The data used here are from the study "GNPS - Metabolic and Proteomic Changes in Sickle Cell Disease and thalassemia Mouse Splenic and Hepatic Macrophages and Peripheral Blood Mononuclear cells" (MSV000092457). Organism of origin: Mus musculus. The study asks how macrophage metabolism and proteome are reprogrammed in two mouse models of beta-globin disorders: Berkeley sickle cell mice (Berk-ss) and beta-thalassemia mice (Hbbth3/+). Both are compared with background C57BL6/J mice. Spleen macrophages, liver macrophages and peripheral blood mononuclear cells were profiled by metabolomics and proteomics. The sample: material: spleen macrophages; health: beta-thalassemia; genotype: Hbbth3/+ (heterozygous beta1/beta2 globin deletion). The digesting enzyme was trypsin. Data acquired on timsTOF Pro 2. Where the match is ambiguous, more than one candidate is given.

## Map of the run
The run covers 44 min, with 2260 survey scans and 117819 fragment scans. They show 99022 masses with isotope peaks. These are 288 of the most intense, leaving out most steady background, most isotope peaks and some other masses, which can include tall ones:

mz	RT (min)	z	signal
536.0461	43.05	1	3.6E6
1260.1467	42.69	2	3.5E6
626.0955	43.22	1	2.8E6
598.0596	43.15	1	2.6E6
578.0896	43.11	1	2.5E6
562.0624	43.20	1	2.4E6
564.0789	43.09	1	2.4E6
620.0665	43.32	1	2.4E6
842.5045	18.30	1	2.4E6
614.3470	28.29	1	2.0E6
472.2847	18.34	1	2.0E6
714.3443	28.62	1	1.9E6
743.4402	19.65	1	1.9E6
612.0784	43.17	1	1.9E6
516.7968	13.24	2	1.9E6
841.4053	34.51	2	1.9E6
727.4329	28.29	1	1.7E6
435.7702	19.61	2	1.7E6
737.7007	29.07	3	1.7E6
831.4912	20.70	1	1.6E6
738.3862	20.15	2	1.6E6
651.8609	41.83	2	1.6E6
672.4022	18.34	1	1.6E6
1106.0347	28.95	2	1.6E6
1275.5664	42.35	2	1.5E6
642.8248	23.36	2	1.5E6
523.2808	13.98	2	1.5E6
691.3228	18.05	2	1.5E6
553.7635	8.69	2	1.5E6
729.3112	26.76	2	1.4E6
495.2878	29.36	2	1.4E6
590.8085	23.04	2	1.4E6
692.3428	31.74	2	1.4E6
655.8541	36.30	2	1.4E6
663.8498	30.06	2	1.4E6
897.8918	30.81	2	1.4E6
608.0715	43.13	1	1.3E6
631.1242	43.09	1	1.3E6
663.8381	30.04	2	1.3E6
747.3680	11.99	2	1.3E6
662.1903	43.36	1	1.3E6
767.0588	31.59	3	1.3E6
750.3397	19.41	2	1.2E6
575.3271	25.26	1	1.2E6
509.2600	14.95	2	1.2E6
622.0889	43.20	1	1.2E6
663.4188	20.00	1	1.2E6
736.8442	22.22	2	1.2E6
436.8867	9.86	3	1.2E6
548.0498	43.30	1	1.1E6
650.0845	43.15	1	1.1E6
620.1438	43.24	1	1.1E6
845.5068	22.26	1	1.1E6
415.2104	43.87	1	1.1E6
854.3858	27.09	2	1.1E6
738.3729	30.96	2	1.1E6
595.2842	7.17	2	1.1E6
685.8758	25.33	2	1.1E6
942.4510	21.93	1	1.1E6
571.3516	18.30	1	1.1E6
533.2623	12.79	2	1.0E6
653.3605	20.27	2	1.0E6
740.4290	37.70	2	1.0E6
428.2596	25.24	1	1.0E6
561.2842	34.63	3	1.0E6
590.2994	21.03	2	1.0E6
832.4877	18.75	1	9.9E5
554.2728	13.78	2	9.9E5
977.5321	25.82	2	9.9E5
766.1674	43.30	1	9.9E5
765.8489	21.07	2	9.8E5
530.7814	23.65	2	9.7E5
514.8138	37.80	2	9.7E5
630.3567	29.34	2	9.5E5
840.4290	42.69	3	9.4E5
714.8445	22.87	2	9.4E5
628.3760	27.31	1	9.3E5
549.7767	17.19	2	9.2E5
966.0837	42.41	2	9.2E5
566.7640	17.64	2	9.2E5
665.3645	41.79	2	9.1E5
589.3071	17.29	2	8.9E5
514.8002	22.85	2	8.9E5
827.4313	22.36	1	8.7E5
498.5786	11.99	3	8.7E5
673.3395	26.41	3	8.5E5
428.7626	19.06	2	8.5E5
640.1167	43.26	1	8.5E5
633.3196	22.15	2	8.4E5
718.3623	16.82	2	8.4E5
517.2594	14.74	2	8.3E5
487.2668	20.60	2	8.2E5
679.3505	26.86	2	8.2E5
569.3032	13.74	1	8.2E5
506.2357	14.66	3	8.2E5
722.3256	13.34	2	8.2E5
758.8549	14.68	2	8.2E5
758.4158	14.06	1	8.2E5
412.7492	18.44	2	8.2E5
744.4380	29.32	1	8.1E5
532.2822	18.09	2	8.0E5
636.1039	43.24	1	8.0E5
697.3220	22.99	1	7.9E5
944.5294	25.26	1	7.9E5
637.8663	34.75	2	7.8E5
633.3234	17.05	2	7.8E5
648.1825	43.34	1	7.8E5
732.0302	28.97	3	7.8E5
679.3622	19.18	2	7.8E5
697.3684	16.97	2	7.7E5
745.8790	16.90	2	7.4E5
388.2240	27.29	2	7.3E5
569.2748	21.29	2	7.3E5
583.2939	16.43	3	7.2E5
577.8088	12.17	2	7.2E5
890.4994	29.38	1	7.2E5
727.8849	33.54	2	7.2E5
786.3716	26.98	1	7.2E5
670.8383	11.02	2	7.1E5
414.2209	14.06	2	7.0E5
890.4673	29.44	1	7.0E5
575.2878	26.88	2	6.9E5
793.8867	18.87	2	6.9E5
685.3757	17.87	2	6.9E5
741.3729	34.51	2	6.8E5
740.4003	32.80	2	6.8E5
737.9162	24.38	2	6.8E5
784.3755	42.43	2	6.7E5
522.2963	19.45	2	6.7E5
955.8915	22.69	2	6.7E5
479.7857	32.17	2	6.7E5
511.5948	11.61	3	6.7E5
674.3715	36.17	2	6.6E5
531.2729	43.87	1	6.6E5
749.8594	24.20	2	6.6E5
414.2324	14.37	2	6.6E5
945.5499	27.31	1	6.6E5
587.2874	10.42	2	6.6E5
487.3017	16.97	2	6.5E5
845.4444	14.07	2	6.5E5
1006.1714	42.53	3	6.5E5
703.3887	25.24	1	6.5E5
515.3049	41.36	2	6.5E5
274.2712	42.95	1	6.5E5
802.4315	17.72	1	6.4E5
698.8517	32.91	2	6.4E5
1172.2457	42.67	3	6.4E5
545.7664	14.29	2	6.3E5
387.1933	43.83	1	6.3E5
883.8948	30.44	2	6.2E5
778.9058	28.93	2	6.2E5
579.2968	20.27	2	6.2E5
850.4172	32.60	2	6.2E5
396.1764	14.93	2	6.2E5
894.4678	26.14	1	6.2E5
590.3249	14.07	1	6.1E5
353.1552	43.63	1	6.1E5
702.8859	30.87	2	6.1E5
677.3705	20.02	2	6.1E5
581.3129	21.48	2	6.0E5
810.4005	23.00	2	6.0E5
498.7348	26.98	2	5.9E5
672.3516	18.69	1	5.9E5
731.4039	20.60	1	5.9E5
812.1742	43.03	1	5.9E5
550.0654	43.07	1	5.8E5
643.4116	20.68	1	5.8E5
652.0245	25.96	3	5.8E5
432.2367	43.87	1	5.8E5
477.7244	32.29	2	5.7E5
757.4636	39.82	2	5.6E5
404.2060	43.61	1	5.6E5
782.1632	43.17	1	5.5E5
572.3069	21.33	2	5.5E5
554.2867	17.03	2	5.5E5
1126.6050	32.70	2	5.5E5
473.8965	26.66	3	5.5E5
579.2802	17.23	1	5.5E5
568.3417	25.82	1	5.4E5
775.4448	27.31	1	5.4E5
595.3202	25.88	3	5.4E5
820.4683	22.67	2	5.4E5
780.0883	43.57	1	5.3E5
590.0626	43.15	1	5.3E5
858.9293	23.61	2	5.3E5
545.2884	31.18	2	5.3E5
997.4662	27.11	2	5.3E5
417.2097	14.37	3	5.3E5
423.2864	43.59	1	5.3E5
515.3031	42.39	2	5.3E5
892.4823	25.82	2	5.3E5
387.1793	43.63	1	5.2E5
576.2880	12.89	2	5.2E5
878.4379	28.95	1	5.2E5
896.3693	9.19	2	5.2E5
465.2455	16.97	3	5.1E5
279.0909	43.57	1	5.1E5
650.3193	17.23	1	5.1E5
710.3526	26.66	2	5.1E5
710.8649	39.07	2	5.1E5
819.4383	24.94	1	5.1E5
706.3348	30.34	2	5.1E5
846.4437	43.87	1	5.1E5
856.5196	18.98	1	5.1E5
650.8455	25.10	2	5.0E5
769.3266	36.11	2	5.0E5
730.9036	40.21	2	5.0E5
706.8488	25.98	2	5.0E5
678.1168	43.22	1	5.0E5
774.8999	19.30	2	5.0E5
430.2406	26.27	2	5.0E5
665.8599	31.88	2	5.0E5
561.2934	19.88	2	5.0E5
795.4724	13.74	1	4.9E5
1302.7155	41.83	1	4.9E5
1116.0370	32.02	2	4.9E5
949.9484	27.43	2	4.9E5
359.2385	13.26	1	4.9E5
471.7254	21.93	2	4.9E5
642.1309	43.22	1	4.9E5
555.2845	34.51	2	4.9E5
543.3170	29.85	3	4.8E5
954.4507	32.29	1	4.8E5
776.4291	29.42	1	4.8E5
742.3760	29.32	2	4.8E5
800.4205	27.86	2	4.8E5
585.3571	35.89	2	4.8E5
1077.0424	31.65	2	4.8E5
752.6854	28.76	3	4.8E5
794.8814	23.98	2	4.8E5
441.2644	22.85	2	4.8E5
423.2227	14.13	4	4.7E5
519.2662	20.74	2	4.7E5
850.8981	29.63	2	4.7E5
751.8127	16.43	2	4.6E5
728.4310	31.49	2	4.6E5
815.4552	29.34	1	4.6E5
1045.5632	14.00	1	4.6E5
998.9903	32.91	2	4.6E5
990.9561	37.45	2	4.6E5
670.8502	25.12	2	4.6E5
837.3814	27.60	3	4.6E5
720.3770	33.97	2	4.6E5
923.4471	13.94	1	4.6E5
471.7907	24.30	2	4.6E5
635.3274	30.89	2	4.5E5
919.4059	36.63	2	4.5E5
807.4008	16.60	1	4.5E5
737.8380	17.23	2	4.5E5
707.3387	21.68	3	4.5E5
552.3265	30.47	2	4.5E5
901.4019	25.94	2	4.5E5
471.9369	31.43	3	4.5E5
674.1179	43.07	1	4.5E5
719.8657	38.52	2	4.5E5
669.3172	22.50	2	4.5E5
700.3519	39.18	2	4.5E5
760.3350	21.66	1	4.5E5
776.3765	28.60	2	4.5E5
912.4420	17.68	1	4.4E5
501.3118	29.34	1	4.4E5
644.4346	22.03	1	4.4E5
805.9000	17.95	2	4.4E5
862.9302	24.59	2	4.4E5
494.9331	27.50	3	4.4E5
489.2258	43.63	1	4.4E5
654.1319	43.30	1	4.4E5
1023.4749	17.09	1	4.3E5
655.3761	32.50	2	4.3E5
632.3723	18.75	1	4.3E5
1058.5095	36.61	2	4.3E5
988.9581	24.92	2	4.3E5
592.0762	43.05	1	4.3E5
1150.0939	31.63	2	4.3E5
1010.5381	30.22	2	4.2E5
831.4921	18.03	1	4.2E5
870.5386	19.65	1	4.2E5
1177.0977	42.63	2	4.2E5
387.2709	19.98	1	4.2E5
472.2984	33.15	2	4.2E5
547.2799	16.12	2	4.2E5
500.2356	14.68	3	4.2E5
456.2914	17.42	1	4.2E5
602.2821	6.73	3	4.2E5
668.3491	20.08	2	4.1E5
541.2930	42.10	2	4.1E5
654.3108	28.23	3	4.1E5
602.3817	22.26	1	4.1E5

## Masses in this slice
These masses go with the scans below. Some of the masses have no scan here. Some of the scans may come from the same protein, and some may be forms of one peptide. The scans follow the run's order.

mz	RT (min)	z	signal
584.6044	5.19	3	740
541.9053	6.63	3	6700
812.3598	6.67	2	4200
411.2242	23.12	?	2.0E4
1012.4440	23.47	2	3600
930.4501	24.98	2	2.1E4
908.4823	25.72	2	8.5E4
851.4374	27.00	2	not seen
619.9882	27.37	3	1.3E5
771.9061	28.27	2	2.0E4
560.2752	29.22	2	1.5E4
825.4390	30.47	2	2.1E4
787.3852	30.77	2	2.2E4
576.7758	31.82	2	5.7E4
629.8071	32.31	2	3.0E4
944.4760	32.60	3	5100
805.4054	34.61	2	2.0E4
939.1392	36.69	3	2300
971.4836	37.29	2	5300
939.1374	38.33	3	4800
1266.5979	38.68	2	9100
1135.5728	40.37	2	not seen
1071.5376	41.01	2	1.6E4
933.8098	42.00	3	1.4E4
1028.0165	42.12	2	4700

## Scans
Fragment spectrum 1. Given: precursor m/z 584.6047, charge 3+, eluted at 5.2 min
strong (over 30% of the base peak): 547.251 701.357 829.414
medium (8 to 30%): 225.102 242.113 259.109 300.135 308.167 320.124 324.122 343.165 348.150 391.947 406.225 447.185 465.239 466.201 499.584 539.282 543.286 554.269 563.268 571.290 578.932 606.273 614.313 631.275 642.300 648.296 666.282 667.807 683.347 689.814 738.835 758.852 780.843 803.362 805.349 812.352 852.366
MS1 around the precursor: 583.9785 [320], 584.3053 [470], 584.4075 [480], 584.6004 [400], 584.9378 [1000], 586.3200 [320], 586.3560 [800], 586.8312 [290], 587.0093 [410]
Best match: KM[Oxidation]VGDM[Oxidation]TGAQSHASTAK - 98%
Protein: Interferon induced transmembrane protein 6 (Ifitm6, A0A1B0GS75)
Identified fragments:
m/z 701.36: y(7)
m/z 829.41: y(8)
m/z 547.25: b(5)
m/z 563.27: prec-CH4SO^3+
m/z 738.84: y(15)^2+
m/z 852.37: b(8)
m/z 406.23: y(4)
m/z 578.93: prec-NH3^3+
m/z 683.35: y(7)-H2O
m/z 259.11: b(2)-NH3
m/z 803.36: b(16)^2+
m/z 614.31: y(6)
m/z 812.35: y(16)^2+

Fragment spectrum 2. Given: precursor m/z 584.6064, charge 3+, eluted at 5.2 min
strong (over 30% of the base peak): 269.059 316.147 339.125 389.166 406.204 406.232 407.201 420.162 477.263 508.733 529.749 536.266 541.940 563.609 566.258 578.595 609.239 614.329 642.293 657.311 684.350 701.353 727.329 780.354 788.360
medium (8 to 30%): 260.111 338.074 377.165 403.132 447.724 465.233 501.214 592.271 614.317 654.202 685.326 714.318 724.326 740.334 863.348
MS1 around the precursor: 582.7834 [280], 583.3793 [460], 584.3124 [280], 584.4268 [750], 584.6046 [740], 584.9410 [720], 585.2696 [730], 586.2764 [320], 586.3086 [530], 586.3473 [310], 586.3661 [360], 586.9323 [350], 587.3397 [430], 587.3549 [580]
Best match: KM[Oxidation]VGDM[Oxidation]TGAQSHASTAK - 90%
Protein: Interferon induced transmembrane protein 6 (Ifitm6, A0A1B0GS75)
Identified fragments:
m/z 701.35: y(7)
m/z 477.26: y(5)
m/z 406.23: y(4)
m/z 578.60: prec-H2O^3+
m/z 406.20: y(8)-H2O^2+
m/z 614.33: y(6)
m/z 389.17: b(7)-H2O^2+
m/z 788.36: b(8)-CH4SO

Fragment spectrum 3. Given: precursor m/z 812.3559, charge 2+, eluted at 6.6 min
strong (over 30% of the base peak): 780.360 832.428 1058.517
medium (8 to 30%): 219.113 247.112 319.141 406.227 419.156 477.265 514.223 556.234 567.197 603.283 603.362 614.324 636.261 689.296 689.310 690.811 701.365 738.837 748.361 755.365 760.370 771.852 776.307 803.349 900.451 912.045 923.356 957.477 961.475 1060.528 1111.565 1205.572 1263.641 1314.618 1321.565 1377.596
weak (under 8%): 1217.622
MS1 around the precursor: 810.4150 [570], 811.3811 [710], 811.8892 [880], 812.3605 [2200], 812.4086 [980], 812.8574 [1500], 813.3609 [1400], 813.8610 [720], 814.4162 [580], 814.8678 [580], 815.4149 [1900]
Against scan 1, the neutral mass is about 128.10 Da lighter. The peaks in common include scan 1's y(4), y(6), y(7) and y(15)^2+. Shifted by that mass: scan 1's b(5) to 419.16 (b(4) here).
Best match: M[Oxidation]VGDM[Oxidation]TGAQSHASTAK - 99%
Protein: Interferon induced transmembrane protein 6 (Ifitm6, A0A1B0GS75)
Identified fragments:
m/z 780.36: prec-CH4SO^2+
m/z 1058.52: y(11)
m/z 957.48: y(10)
m/z 1377.60: y(14)
m/z 603.28: y(12)^2+
m/z 406.23: y(4)
m/z 219.11: a(2)
m/z 803.35: prec-H2O^2+
m/z 419.16: b(4)
m/z 900.45: y(9)
m/z 614.32: y(6)
m/z 247.11: b(2)
m/z 738.84: y(15)^2+
m/z 923.36: b(9)
m/z 689.31: y(14)^2+
m/z 1205.57: y(12)
m/z 701.37: y(7)
m/z 477.27: y(5)

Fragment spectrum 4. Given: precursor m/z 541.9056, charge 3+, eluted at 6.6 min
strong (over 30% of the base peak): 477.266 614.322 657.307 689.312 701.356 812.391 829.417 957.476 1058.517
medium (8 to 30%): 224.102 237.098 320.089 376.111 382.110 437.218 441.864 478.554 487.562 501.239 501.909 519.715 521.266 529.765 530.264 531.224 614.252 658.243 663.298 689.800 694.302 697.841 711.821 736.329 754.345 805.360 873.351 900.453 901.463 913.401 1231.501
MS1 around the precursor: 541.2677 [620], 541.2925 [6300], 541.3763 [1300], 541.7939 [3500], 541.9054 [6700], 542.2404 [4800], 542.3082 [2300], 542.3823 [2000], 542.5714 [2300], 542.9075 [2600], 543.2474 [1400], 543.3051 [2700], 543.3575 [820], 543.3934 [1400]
Same neutral mass as scan 3, in a different charge state and at about the same time. The peaks in common include scan 3's y(5), y(6), y(7), y(9), y(10), y(11) and y(14)^2+.
Best match: M[Oxidation]VGDM[Oxidation]TGAQSHASTAK - 99%
Protein: Interferon induced transmembrane protein 6 (Ifitm6, A0A1B0GS75)
Identified fragments:
m/z 614.32: y(6)
m/z 957.48: y(10)
m/z 701.36: y(7)
m/z 657.31: y(14)-CH4SO^2+
m/z 812.39: y(8)-NH3
m/z 477.27: y(5)
m/z 829.42: y(8)
m/z 1058.52: y(11)
m/z 689.31: y(14)^2+
m/z 530.26: y(11)^2+ isotope
m/z 529.77: y(11)^2+
m/z 320.09: int(GDM[Oxidation])
m/z 901.46: y(9) isotope
m/z 900.45: y(9)

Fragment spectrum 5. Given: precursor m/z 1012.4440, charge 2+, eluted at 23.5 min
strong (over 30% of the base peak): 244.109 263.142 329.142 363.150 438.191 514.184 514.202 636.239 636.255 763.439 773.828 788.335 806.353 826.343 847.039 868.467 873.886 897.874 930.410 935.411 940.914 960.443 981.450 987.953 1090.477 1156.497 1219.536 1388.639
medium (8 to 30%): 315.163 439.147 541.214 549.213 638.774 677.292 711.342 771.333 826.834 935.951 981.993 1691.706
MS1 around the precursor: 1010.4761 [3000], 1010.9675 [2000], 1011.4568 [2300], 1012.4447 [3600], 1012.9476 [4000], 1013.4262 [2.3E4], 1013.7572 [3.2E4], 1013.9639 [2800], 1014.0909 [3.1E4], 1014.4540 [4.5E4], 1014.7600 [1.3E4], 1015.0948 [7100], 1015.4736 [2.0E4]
Best match: YKYVEDYEQGLSGETDQ - 90%
Protein: P2X purinoceptor (P2rx4, Q9Z257)
Identified fragments:
m/z 806.35: y(8)
m/z 1090.48: b(8)
m/z 636.26: y(6)
m/z 788.34: y(8)-H2O
m/z 1388.64: b(11)
m/z 930.41: b(16)-H2O^2+
m/z 363.15: y(3)
m/z 549.21: y(5)

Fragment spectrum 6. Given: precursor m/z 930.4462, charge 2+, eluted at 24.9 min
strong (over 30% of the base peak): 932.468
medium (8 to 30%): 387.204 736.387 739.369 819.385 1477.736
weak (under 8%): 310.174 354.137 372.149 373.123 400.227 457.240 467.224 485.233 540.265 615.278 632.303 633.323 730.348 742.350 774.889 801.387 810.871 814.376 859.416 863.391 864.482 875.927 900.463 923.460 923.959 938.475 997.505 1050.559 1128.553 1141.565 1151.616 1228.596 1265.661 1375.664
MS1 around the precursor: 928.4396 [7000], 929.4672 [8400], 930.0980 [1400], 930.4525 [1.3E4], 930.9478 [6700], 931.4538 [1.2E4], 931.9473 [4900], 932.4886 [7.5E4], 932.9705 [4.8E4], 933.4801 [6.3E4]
Best match: EGANIFSGSPVATNDPQR - 99%
Protein: Sialic acid-binding Ig-like lectin 5 (Siglec5, Q920G3)
Identified fragments:
m/z 997.51: y(9)
m/z 1228.60: y(12)
m/z 400.23: y(3)
m/z 1375.66: y(13)
m/z 801.39: y(7)
m/z 485.23: b(5)
m/z 1141.57: y(11)
m/z 863.39: b(9)
m/z 467.22: b(5)-H2O
m/z 457.24: a(5)
m/z 730.35: y(6)
m/z 632.30: b(6)
m/z 372.15: b(4)
m/z 354.14: b(4)-H2O
m/z 615.28: b(6)-NH3
m/z 900.46: y(8)

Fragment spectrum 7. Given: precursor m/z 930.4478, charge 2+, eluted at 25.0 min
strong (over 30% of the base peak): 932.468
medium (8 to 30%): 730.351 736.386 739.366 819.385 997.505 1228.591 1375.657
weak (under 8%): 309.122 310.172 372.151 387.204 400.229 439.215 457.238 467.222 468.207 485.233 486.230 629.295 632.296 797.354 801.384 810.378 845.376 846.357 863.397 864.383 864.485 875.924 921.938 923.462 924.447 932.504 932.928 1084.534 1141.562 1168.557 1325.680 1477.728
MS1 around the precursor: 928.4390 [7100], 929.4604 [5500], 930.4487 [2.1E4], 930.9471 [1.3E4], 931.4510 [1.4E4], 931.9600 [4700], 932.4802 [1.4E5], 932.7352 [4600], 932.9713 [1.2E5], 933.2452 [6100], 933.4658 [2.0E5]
The same precursor as scan 6 and at about the same time. The peaks in common include that scan's b(9), y(3), y(6), y(7), y(9), y(11), y(12) and y(13).
Best match: EGANIFSGSPVATNDPQR - 99%
Protein: Sialic acid-binding Ig-like lectin 5 (Siglec5, Q920G3)
Identified fragments:
m/z 997.51: y(9)
m/z 1228.59: y(12)
m/z 1375.66: y(13)
m/z 730.35: y(6)
m/z 921.94: prec-NH3^2+
m/z 400.23: y(3)
m/z 485.23: b(5)
m/z 801.38: y(7)
m/z 1141.56: y(11)
m/z 467.22: b(5)-H2O
m/z 457.24: a(5)
m/z 845.38: b(9)-H2O
m/z 468.21: b(5)-NH3
m/z 629.30: y(5)
m/z 632.30: b(6)
m/z 372.15: b(4)
m/z 846.36: b(9)-NH3
m/z 1084.53: y(10)
m/z 863.40: b(9)

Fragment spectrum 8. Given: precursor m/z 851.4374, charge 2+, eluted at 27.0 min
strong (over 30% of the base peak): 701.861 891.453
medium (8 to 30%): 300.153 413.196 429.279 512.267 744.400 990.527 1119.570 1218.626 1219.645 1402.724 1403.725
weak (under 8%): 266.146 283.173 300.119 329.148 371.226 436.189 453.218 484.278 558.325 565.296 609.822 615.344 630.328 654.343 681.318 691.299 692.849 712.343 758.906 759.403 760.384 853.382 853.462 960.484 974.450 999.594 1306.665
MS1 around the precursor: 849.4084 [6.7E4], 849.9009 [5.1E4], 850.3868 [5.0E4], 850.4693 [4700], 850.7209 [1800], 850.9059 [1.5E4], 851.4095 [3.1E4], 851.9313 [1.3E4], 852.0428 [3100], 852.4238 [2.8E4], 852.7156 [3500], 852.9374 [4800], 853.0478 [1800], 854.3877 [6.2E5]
Best match: DAIPSVEVFEGEPGKK - 99%
Protein: Peroxiredoxin-5, mitochondrial (Prdx5, P99029)
Identified fragments:
m/z 701.86: y(13)^2+
m/z 891.45: y(8)
m/z 1403.73: y(13) isotope
m/z 1119.57: y(10)
m/z 429.28: y(4)
m/z 1402.72: y(13)
m/z 1218.63: y(11)
m/z 990.53: y(9)
m/z 512.27: int(PSVEV)
m/z 744.40: y(7)
m/z 300.15: b(3)
m/z 565.30: b(6)-H2O
m/z 615.34: y(6)
m/z 692.85: y(13)-H2O^2+
m/z 283.17: int(PGK)
m/z 712.34: b(7)
m/z 558.33: y(5)
m/z 609.82: y(11)^2+

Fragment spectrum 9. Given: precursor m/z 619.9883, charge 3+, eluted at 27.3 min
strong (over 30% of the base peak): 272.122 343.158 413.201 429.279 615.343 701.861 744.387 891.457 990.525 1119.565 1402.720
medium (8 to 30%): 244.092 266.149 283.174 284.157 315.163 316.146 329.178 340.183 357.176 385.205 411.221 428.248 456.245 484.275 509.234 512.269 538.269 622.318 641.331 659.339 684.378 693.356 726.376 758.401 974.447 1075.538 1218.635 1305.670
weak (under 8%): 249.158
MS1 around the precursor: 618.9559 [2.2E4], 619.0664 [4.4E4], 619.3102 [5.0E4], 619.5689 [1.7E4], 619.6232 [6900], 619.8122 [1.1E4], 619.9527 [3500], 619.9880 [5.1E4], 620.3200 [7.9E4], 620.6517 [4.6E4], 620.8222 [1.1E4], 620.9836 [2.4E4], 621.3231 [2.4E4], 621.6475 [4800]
Against scan 8, this peptide measures about 156.08 Da heavier. Shared peaks include scan 8's y(6), y(7), y(8), y(9), y(10), y(11), y(13) and y(13)^2+. Moved by the same mass: scan 8's b(3) to 456.25 (b(5) here).
Best match: VGDAIPSVEVFEGEPGKK - 99%
Protein: Peroxiredoxin-5, mitochondrial (Prdx5, P99029)
Identified fragments:
m/z 429.28: y(4)
m/z 701.86: y(13)^2+
m/z 891.46: y(8)
m/z 413.20: int(PSVE)
m/z 615.34: y(6)
m/z 744.39: y(7)
m/z 272.12: b(3)
m/z 990.53: y(9)
m/z 343.16: b(4)
m/z 1402.72: y(13)
m/z 1119.57: y(10)
m/z 283.17: int(PGK)
m/z 512.27: int(PSVEV)
m/z 428.25: a(5)
m/z 456.25: b(5)
m/z 315.16: a(4)
m/z 1305.67: y(12)
m/z 357.18: int(GDAI)
m/z 244.09: int(GDA)
m/z 266.15: int(PSV-H2O)
m/z 284.16: int(PSV)
m/z 1218.64: y(11)
m/z 726.38: y(7)-H2O
m/z 758.40: y(14)^2+
m/z 659.34: int(PSVEVF)
m/z 622.32: b(7)-H2O
m/z 693.36: y(13)-NH3^2+

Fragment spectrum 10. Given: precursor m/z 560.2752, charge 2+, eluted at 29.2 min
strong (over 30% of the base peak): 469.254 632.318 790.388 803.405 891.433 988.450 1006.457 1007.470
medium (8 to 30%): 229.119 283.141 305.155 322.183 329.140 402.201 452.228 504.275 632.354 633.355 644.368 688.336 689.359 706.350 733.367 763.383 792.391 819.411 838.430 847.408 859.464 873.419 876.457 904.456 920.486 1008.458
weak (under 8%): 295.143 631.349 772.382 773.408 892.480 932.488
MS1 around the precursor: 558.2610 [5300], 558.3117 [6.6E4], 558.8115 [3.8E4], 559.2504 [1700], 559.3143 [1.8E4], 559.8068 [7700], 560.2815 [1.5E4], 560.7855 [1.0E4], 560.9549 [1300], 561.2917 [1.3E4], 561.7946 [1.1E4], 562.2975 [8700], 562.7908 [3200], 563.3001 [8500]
Best match: IDTGTYFFR - 99%
Protein: Sialic acid-binding Ig-like lectin 5 (Siglec5, Q920G3)
Identified fragments:
m/z 1006.46: y(8)
m/z 891.43: y(7)
m/z 988.45: y(8)-H2O
m/z 469.25: y(3)
m/z 790.39: y(6)
m/z 632.32: y(4)
m/z 733.37: y(5)
m/z 452.23: y(3)-NH3
m/z 305.16: y(2)-NH3
m/z 322.18: y(2)
m/z 229.12: b(2)
m/z 873.42: y(7)-H2O
m/z 295.14: int(FF)
m/z 772.38: y(6)-H2O

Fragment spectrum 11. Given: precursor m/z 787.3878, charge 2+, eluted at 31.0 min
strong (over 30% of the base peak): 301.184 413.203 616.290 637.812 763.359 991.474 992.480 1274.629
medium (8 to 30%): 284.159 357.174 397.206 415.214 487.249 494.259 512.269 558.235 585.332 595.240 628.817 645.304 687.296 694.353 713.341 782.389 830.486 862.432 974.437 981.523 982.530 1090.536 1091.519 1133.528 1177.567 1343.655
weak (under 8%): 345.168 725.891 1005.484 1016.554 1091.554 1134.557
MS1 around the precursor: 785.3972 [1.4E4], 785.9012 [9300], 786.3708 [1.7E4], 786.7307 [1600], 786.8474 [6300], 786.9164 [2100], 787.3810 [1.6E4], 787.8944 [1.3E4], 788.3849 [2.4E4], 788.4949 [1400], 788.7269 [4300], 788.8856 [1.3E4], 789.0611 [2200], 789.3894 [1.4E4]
Relative to scan 8, this peptide measures about 128.10 Da lighter. Moved by the same mass: scan 8's y(4) to 301.18 (y(3) here), y(6) to 487.25 (y(5) here), y(7) to 616.29 (y(6) here), y(8) to 763.36 (y(7) here), y(9) to 862.43 (y(8) here).
Best match: DAIPSVEVFEGEPGK - 99%
Protein: Peroxiredoxin-5, mitochondrial (Prdx5, P99029)
Identified fragments:
m/z 637.81: y(12)^2+
m/z 1274.63: y(12)
m/z 301.18: y(3)
m/z 763.36: y(7)
m/z 992.48: y(9) isotope
m/z 413.20: y(4)-NH3
m/z 991.47: y(9)
m/z 616.29: y(6)
m/z 974.44: y(9)-NH3
m/z 1177.57: y(11)
m/z 694.35: y(13)^2+
m/z 1090.54: y(10)
m/z 487.25: y(5)
m/z 512.27: int(PSVEV)
m/z 862.43: y(8)
m/z 397.21: b(4)
m/z 415.21: int(SVEV)
m/z 284.16: y(3)-NH3

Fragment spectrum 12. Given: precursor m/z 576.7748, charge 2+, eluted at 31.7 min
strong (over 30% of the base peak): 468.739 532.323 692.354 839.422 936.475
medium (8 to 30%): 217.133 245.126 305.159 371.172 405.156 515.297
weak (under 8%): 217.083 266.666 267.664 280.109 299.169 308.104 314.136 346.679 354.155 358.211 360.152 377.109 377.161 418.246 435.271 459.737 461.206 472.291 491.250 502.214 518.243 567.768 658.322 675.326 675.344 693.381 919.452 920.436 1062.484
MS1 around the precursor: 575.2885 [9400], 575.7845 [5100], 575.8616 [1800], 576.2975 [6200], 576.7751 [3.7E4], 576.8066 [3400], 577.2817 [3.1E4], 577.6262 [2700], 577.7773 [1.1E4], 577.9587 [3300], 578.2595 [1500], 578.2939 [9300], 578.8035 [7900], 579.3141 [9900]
Best match: TDPFC[Carbamidomethyl]PIFR - 99%
Protein: P2X purinoceptor (P2rx4, Q9Z257)
Identified fragments:
m/z 532.32: y(4)
m/z 692.35: y(5)
m/z 839.42: y(6)
m/z 936.48: y(7)
m/z 468.74: y(7)^2+
m/z 405.16: int(PFC[Carbamidomethyl])
m/z 515.30: y(4)-NH3
m/z 245.13: int(PF)
m/z 217.13: int(PF-CO)
m/z 371.17: int(C[Carbamidomethyl]PI)
m/z 305.16: y(2)-NH3
m/z 675.33: y(5)-NH3
m/z 435.27: y(3)
m/z 280.11: int(FC[Carbamidomethyl]-CO)
m/z 346.68: y(5)^2+
m/z 518.24: int(FC[Carbamidomethyl]PI)
m/z 919.45: y(7)-NH3
m/z 308.10: int(FC[Carbamidomethyl])
m/z 567.77: prec-H2O^2+
m/z 217.08: b(2)
m/z 358.21: int(PIF)
m/z 266.67: y(4)^2+
m/z 360.15: int(DPF)
m/z 502.21: int(PFC[Carbamidomethyl]P)
m/z 461.21: b(4)
m/z 314.14: b(3)
m/z 418.25: y(3)-NH3

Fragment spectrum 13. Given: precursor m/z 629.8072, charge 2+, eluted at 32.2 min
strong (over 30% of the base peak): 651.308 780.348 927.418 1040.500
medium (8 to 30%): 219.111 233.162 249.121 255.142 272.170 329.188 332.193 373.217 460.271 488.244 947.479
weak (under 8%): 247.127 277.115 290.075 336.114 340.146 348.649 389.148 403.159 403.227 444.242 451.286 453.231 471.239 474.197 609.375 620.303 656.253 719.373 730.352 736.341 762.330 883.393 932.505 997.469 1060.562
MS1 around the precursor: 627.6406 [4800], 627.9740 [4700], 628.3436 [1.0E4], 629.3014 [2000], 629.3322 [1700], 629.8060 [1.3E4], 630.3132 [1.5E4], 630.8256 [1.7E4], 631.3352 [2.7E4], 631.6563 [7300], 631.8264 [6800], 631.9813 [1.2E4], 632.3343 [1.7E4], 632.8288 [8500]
Best match: AFLFEYDTPR - 99%
Protein: P2X purinoceptor (P2rx4, Q9Z257)
Identified fragments:
m/z 927.42: y(7)
m/z 780.35: y(6)
m/z 1040.50: y(8)
m/z 651.31: y(5)
m/z 373.22: y(3)
m/z 332.19: b(3)
m/z 488.24: y(4)
m/z 219.11: b(2)
m/z 255.14: y(2)-NH3
m/z 272.17: y(2)
m/z 249.12: int(FE-CO)
m/z 277.12: int(FE)

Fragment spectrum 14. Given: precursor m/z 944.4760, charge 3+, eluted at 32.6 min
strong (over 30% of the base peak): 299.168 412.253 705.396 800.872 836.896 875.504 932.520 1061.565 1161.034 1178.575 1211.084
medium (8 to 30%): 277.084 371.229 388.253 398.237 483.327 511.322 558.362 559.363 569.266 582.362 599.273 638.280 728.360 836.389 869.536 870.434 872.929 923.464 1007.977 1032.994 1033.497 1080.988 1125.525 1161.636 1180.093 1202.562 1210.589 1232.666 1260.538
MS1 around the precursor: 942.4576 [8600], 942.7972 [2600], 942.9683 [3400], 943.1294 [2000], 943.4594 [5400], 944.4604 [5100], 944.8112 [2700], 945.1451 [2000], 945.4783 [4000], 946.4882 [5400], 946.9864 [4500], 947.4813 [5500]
Best match: LGQIVADAGHSFQEM[Oxidation]AVEGGIM[Oxidation]GIQIK - 90%
Protein: P2X purinoceptor (P2rx4, Q9Z257)
Identified fragments:
m/z 299.17: b(3)
m/z 932.52: y(9)
m/z 1061.57: y(10)
m/z 412.25: b(4)
m/z 705.40: y(6)
m/z 1178.58: b(12)-H2O
m/z 875.50: y(8)
m/z 1161.03: y(22)^2+
m/z 800.87: b(15)^2+
m/z 511.32: b(5)
m/z 388.25: y(3)
m/z 371.23: y(3)-NH3
m/z 558.36: y(5)
m/z 398.24: int(GQIV)
m/z 1210.59: y(23)^2+
m/z 1125.53: y(21)^2+
m/z 277.08: int(EM[Oxidation])
m/z 483.33: y(4)-H2O
m/z 836.39: b(16)^2+
m/z 582.36: b(6)

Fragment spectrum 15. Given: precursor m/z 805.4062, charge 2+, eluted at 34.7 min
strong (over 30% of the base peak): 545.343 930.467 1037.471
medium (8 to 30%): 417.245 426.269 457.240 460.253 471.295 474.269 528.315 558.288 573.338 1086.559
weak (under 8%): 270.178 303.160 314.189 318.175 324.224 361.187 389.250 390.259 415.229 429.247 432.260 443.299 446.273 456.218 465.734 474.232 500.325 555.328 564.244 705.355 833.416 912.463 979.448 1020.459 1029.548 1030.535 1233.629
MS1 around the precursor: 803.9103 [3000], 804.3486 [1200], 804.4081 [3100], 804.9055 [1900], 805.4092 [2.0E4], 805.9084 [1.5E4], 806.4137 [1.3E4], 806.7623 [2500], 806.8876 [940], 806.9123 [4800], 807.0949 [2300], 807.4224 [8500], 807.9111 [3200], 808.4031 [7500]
Best match: GVLFGVPGAFTP[Oxidation]GC[Carbamidomethyl]SK - 30%
Protein: Peroxiredoxin-5, mitochondrial (Prdx5, P99029), if the peptide is right
Identified fragments:
m/z 1037.47: y(10)
m/z 545.34: a(6)
m/z 474.27: b(5)
m/z 573.34: b(6)
m/z 417.25: b(4)
m/z 270.18: b(3)
m/z 446.27: a(5)
m/z 564.24: y(5)
m/z 474.23: int(PGAFT)
m/z 1020.46: y(10)-NH3
m/z 389.25: a(4)
m/z 555.33: b(6)-H2O

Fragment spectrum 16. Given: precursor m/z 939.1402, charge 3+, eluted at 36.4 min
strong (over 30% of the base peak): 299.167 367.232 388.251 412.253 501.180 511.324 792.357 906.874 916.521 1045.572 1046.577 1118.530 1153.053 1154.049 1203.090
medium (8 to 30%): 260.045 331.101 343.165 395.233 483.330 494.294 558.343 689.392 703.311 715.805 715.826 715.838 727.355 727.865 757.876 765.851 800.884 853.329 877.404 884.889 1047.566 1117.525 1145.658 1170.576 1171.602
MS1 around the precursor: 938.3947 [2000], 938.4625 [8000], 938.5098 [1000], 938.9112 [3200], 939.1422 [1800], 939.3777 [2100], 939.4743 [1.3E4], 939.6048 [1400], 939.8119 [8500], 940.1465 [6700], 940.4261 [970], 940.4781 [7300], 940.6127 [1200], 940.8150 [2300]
Relative to scan 14, this peptide measures about 16.01 Da lighter. Recurring here: scan 14's b(3), b(4), b(5), b(15)^2+ and y(3). Shifted by that mass, divided by the ion's charge: that scan's y(6) to 689.39, y(9) to 916.52, y(10) to 1045.57, y(21)^2+ to 1117.53, y(22)^2+ to 1153.05.
Best match: LGQIVADAGHSFQEM[Oxidation]AVEGGIMGIQIK - 90%
Protein: P2X purinoceptor (P2rx4, Q9Z257)
Identified fragments:
m/z 412.25: b(4)
m/z 388.25: y(3)
m/z 299.17: b(3)
m/z 1153.05: y(22)^2+
m/z 1045.57: y(10)
m/z 511.32: b(5)
m/z 916.52: y(9)
m/z 792.36: b(15)-NH3^2+
m/z 800.88: b(15)^2+
m/z 1117.53: y(21)^2+
m/z 689.39: y(6)
m/z 727.36: b(14)^2+
m/z 395.23: b(4)-NH3
m/z 494.29: b(5)-NH3
m/z 877.40: b(17)-NH3^2+

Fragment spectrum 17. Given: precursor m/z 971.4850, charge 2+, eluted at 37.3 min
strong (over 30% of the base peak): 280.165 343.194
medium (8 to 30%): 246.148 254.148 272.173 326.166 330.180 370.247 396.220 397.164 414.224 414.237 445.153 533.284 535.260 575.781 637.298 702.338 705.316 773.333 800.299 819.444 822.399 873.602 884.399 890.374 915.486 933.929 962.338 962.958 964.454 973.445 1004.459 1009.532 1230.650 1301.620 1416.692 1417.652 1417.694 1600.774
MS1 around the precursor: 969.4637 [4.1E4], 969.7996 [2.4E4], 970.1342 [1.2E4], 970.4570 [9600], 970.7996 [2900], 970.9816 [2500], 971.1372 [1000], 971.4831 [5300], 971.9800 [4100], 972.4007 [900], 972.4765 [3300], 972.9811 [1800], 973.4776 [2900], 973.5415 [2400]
Best match: ALNVEPDGTGLTC[Carbamidomethyl]SLAPNI - 60%
Protein: Peroxiredoxin-5, mitochondrial (Prdx5, P99029), if the peptide is right
Identified fragments:
m/z 343.19: y(3)
m/z 414.24: y(4)
m/z 326.17: y(3)-NH3
m/z 246.15: y(2)
m/z 1301.62: y(13)-NH3
m/z 962.96: prec-NH3^2+

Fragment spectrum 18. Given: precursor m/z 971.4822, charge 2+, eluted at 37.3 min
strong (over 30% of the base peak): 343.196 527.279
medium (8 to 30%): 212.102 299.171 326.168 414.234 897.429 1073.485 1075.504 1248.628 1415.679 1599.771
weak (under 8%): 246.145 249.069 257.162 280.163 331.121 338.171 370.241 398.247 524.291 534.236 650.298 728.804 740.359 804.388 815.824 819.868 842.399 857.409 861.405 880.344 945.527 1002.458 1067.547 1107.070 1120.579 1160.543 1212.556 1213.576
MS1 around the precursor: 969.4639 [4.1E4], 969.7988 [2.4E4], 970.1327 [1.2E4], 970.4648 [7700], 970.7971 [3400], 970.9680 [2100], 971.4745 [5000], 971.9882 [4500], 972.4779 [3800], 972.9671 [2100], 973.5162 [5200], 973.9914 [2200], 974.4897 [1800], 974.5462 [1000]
Best match: ALNVEPDGTGLTC[Carbamidomethyl]SLAPNI - 90%
Protein: Peroxiredoxin-5, mitochondrial (Prdx5, P99029)
Identified fragments:
m/z 343.20: y(3)
m/z 527.28: b(5)
m/z 414.23: y(4)
m/z 326.17: y(3)-NH3
m/z 299.17: b(3)
m/z 1599.77: b(16)
m/z 1415.68: y(14)
m/z 897.43: b(9)
m/z 212.10: int(PN)
m/z 1067.55: b(11)
m/z 331.12: int(DGTG)
m/z 857.41: y(8)-H2O
m/z 246.15: y(2)

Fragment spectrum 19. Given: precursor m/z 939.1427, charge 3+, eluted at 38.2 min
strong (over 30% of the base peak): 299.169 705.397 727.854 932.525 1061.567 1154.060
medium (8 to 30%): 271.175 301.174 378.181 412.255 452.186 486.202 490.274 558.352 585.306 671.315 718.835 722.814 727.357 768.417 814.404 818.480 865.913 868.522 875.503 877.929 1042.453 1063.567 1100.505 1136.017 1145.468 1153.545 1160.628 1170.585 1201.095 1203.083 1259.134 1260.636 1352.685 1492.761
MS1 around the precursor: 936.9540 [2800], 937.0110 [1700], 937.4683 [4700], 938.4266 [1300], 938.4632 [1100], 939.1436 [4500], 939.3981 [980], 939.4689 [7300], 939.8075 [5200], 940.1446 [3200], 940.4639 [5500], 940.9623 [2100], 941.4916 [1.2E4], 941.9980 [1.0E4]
Same precursor as scan 16, but 2 min later. A modification may sit on another residue here, which would move the fragments between the two sites. Recurring here: scan 16's b(3), b(4) and b(14)^2+.
Best match: LGQIVADAGHSFQEMAVEGGIM[Oxidation]GIQIK - 90%
Protein: P2X purinoceptor (P2rx4, Q9Z257)
Identified fragments:
m/z 299.17: b(3)
m/z 1061.57: y(10)
m/z 932.53: y(9)
m/z 705.40: y(6)
m/z 271.18: a(3)
m/z 868.52: y(9)-CH4SO
m/z 1160.63: y(11)
m/z 875.50: y(8)
m/z 877.93: b(17)^2+
m/z 768.42: b(8)
m/z 727.36: b(14)^2+
m/z 1259.13: y(24)^2+
m/z 718.84: b(14)-NH3^2+
m/z 818.48: y(7)
m/z 412.26: b(4)

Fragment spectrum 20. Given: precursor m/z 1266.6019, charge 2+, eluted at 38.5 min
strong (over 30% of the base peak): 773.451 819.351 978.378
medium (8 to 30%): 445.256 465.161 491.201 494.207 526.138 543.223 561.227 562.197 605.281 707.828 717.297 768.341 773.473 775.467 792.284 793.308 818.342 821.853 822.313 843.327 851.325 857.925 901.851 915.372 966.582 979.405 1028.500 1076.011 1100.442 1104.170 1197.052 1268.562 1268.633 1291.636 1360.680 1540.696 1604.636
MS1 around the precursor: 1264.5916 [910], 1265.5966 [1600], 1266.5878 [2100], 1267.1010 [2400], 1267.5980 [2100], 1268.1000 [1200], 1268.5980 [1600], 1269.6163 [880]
Best match: TC[Carbamidomethyl]EVAAWC[Carbamidomethyl]PVENDAGVPTPAFLK - 60%
Protein: P2X purinoceptor (P2rx4, Q9Z257), if the peptide is right
Identified fragments:
m/z 773.45: y(7)
m/z 978.38: b(8)
m/z 818.34: b(7)
m/z 857.93: y(16)^2+
m/z 561.23: b(5)
m/z 543.22: b(5)-H2O

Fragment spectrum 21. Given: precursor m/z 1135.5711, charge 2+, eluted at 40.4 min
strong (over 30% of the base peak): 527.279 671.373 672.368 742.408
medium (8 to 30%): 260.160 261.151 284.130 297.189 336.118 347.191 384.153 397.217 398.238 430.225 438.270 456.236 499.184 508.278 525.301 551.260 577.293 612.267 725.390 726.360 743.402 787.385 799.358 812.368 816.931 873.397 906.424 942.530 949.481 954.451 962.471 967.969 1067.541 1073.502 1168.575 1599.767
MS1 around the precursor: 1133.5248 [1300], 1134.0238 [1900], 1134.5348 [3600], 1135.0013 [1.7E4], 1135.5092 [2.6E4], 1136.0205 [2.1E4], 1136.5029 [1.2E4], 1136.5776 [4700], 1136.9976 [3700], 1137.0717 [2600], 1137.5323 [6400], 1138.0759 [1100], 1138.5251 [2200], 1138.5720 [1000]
Against scan 18, the neutral mass is about 328.18 Da heavier. Recurring here: that scan's b(5), b(11) and b(16). Shifted by that mass: scan 18's y(3) to 671.37 (y(6) here), y(4) to 742.41 (y(7) here).
Best match: ALNVEPDGTGLTC[Carbamidomethyl]SLAPNILSQ - 90%
Protein: Peroxiredoxin-5, mitochondrial (Prdx5, P99029)
Identified fragments:
m/z 671.37: y(6)
m/z 527.28: b(5)
m/z 742.41: y(7)
m/z 1599.77: b(16)
m/z 954.45: b(10)
m/z 942.53: y(9)
m/z 1067.54: b(11)
m/z 398.24: b(4)
m/z 438.27: int(PNIL)
m/z 525.30: int(PNILS)
m/z 725.39: y(7)-NH3
m/z 1168.58: b(12)
m/z 347.19: y(3)

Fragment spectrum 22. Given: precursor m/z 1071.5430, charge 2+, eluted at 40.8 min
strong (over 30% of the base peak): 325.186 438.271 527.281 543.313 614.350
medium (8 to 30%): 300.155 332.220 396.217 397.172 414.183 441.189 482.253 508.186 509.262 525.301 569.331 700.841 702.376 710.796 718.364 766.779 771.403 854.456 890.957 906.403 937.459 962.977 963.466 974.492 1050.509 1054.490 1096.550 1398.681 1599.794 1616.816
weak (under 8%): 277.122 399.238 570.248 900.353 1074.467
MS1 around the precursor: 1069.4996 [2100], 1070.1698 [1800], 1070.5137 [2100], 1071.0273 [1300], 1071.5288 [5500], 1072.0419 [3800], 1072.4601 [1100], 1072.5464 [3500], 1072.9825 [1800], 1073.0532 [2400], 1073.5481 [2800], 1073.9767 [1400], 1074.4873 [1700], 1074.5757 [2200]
Relative to scan 21, this peptide measures about 128.06 Da lighter. Recurring here: scan 21's b(5) and b(16). Shifted by that mass: that scan's y(6) to 543.31 (y(5) here), y(7) to 614.35 (y(6) here).
Best match: ALNVEPDGTGLTC[Carbamidomethyl]SLAPNILS - 90%
Protein: Peroxiredoxin-5, mitochondrial (Prdx5, P99029)
Identified fragments:
m/z 543.31: y(5)
m/z 325.19: int(PNI)
m/z 438.27: int(PNIL)
m/z 527.28: b(5)
m/z 614.35: y(6)
m/z 1599.79: b(16)
m/z 974.49: y(9)
m/z 525.30: y(5)-H2O
m/z 1050.51: b(11)-NH3
m/z 332.22: y(3)
m/z 509.26: b(5)-H2O

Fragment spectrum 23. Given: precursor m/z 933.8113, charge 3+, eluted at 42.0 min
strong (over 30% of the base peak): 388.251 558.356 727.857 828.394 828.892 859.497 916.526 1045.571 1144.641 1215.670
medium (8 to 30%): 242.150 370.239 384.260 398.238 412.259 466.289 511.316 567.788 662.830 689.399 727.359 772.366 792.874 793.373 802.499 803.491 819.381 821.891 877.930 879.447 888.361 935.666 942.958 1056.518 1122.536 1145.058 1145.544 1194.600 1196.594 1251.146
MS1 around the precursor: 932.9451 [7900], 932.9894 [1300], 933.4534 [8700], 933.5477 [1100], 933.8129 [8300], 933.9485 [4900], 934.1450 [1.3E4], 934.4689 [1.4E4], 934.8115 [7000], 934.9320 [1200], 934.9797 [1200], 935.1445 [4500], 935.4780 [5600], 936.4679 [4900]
Compared with scan 16, the neutral mass is about 15.99 Da lighter. Recurring here: that scan's b(4), b(5), b(14)^2+, y(3), y(6), y(9) and y(10). Shifted by that mass, divided by the ion's charge: scan 16's b(15)^2+ to 792.87, y(22)^2+ to 1145.06.
Best match: LGQIVADAGHSFQEMAVEGGIMGIQIK - 99%
Protein: P2X purinoceptor (P2rx4, Q9Z257)
Identified fragments:
m/z 916.53: y(9)
m/z 1045.57: y(10)
m/z 1144.64: y(11)
m/z 558.36: y(5)
m/z 388.25: y(3)
m/z 1215.67: y(12)
m/z 828.39: b(16)^2+
m/z 859.50: y(8)
m/z 689.40: y(6)
m/z 793.37: b(15)^2+ isotope
m/z 242.15: int(QI)
m/z 727.36: b(14)^2+
m/z 792.87: b(15)^2+
m/z 877.93: b(17)^2+
m/z 662.83: b(13)^2+
m/z 1251.15: y(24)^2+
m/z 1194.60: y(23)^2+
m/z 802.50: y(7)
m/z 384.26: a(4)
m/z 511.32: b(5)
m/z 819.38: b(16)-H2O^2+
m/z 412.26: b(4)
m/z 398.24: int(GQIV)
m/z 1145.06: y(22)^2+
m/z 1196.59: b(12)

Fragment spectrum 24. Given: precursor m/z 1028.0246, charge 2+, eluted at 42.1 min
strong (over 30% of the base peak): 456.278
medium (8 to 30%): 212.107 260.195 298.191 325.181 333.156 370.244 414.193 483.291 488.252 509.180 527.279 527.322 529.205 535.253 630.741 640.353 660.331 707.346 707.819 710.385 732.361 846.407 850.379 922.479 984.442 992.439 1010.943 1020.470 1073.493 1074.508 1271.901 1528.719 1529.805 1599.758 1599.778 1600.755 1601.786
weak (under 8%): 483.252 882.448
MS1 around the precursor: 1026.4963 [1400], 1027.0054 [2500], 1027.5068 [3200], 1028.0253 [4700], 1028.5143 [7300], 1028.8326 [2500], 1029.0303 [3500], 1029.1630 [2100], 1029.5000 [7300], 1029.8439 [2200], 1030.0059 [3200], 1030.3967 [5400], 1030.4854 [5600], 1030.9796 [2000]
Against scan 18, this peptide measures about 113.08 Da heavier. Recurring here: scan 18's b(5) and b(16). Shifted by that mass: scan 18's y(3) to 456.28 (y(4) here).
Best match: ALNVEPDGTGLTC[Carbamidomethyl]SLAPNIL - 60%
Protein: Peroxiredoxin-5, mitochondrial (Prdx5, P99029), if the peptide is right
Identified fragments:
m/z 456.28: y(4)
m/z 527.28: b(5)
m/z 1600.76: b(16) isotope
m/z 1528.72: b(15)
m/z 1599.76: b(16)

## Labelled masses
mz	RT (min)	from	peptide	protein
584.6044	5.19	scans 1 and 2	KM[Oxidation]VGDM[Oxidation]TGAQSHASTAK	Ifitm6
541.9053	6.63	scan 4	M[Oxidation]VGDM[Oxidation]TGAQSHASTAK	Ifitm6
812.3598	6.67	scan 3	M[Oxidation]VGDM[Oxidation]TGAQSHASTAK	Ifitm6
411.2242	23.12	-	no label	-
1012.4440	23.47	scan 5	YKYVEDYEQGLSGETDQ	P2rx4
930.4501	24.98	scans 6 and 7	EGANIFSGSPVATNDPQR	Siglec5
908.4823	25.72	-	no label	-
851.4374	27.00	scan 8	DAIPSVEVFEGEPGKK	Prdx5
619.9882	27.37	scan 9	VGDAIPSVEVFEGEPGKK	Prdx5
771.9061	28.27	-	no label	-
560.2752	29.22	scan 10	IDTGTYFFR	Siglec5
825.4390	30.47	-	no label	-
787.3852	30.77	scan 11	DAIPSVEVFEGEPGK	Prdx5
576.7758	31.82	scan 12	TDPFC[Carbamidomethyl]PIFR	P2rx4
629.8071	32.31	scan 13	AFLFEYDTPR	P2rx4
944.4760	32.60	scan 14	LGQIVADAGHSFQEM[Oxidation]AVEGGIM[Oxidation]GIQIK	P2rx4
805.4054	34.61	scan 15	GVLFGVPGAFTP[Oxidation]GC[Carbamidomethyl]SK (only a guess)	Prdx5, if the peptide is right
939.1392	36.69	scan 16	LGQIVADAGHSFQEM[Oxidation]AVEGGIMGIQIK	P2rx4
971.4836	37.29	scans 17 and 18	ALNVEPDGTGLTC[Carbamidomethyl]SLAPNI	Prdx5
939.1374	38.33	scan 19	LGQIVADAGHSFQEMAVEGGIM[Oxidation]GIQIK	P2rx4
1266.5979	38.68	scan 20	TC[Carbamidomethyl]EVAAWC[Carbamidomethyl]PVENDAGVPTPAFLK (uncertain)	P2rx4, if the peptide is right
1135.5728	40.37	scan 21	ALNVEPDGTGLTC[Carbamidomethyl]SLAPNILSQ	Prdx5
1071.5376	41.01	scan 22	ALNVEPDGTGLTC[Carbamidomethyl]SLAPNILS	Prdx5
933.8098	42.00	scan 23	LGQIVADAGHSFQEMAVEGGIMGIQIK	P2rx4
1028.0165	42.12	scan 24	ALNVEPDGTGLTC[Carbamidomethyl]SLAPNIL (uncertain)	Prdx5, if the peptide is right

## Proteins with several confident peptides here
- Scans 1, 2, 3 and 4: 2 peptides of Interferon induced transmembrane protein 6 (Ifitm6, A0A1B0GS75). These scans cover residues 78-94 of its 124 residues.
- Scans 5, 12, 13, 14, 16, 19 and 23: 4 peptides of P2X purinoceptor (P2rx4, Q9Z257). These scans cover residues 10-19, 223-258 and 372-388 of its 388 residues. Scan 20 may belong here too.
- Scans 6, 7 and 10: 2 peptides of Sialic acid-binding Ig-like lectin 5 (Siglec5, Q920G3). These scans cover residues 58-75 and 106-114 of its 569 residues.
- Scans 8, 9, 11, 18, 21 and 22: 6 peptides of Peroxiredoxin-5, mitochondrial (Prdx5, P99029). These scans cover residues 54-71 and 188-209 of its 210 residues. Scans 15, 17 and 24 may belong here too.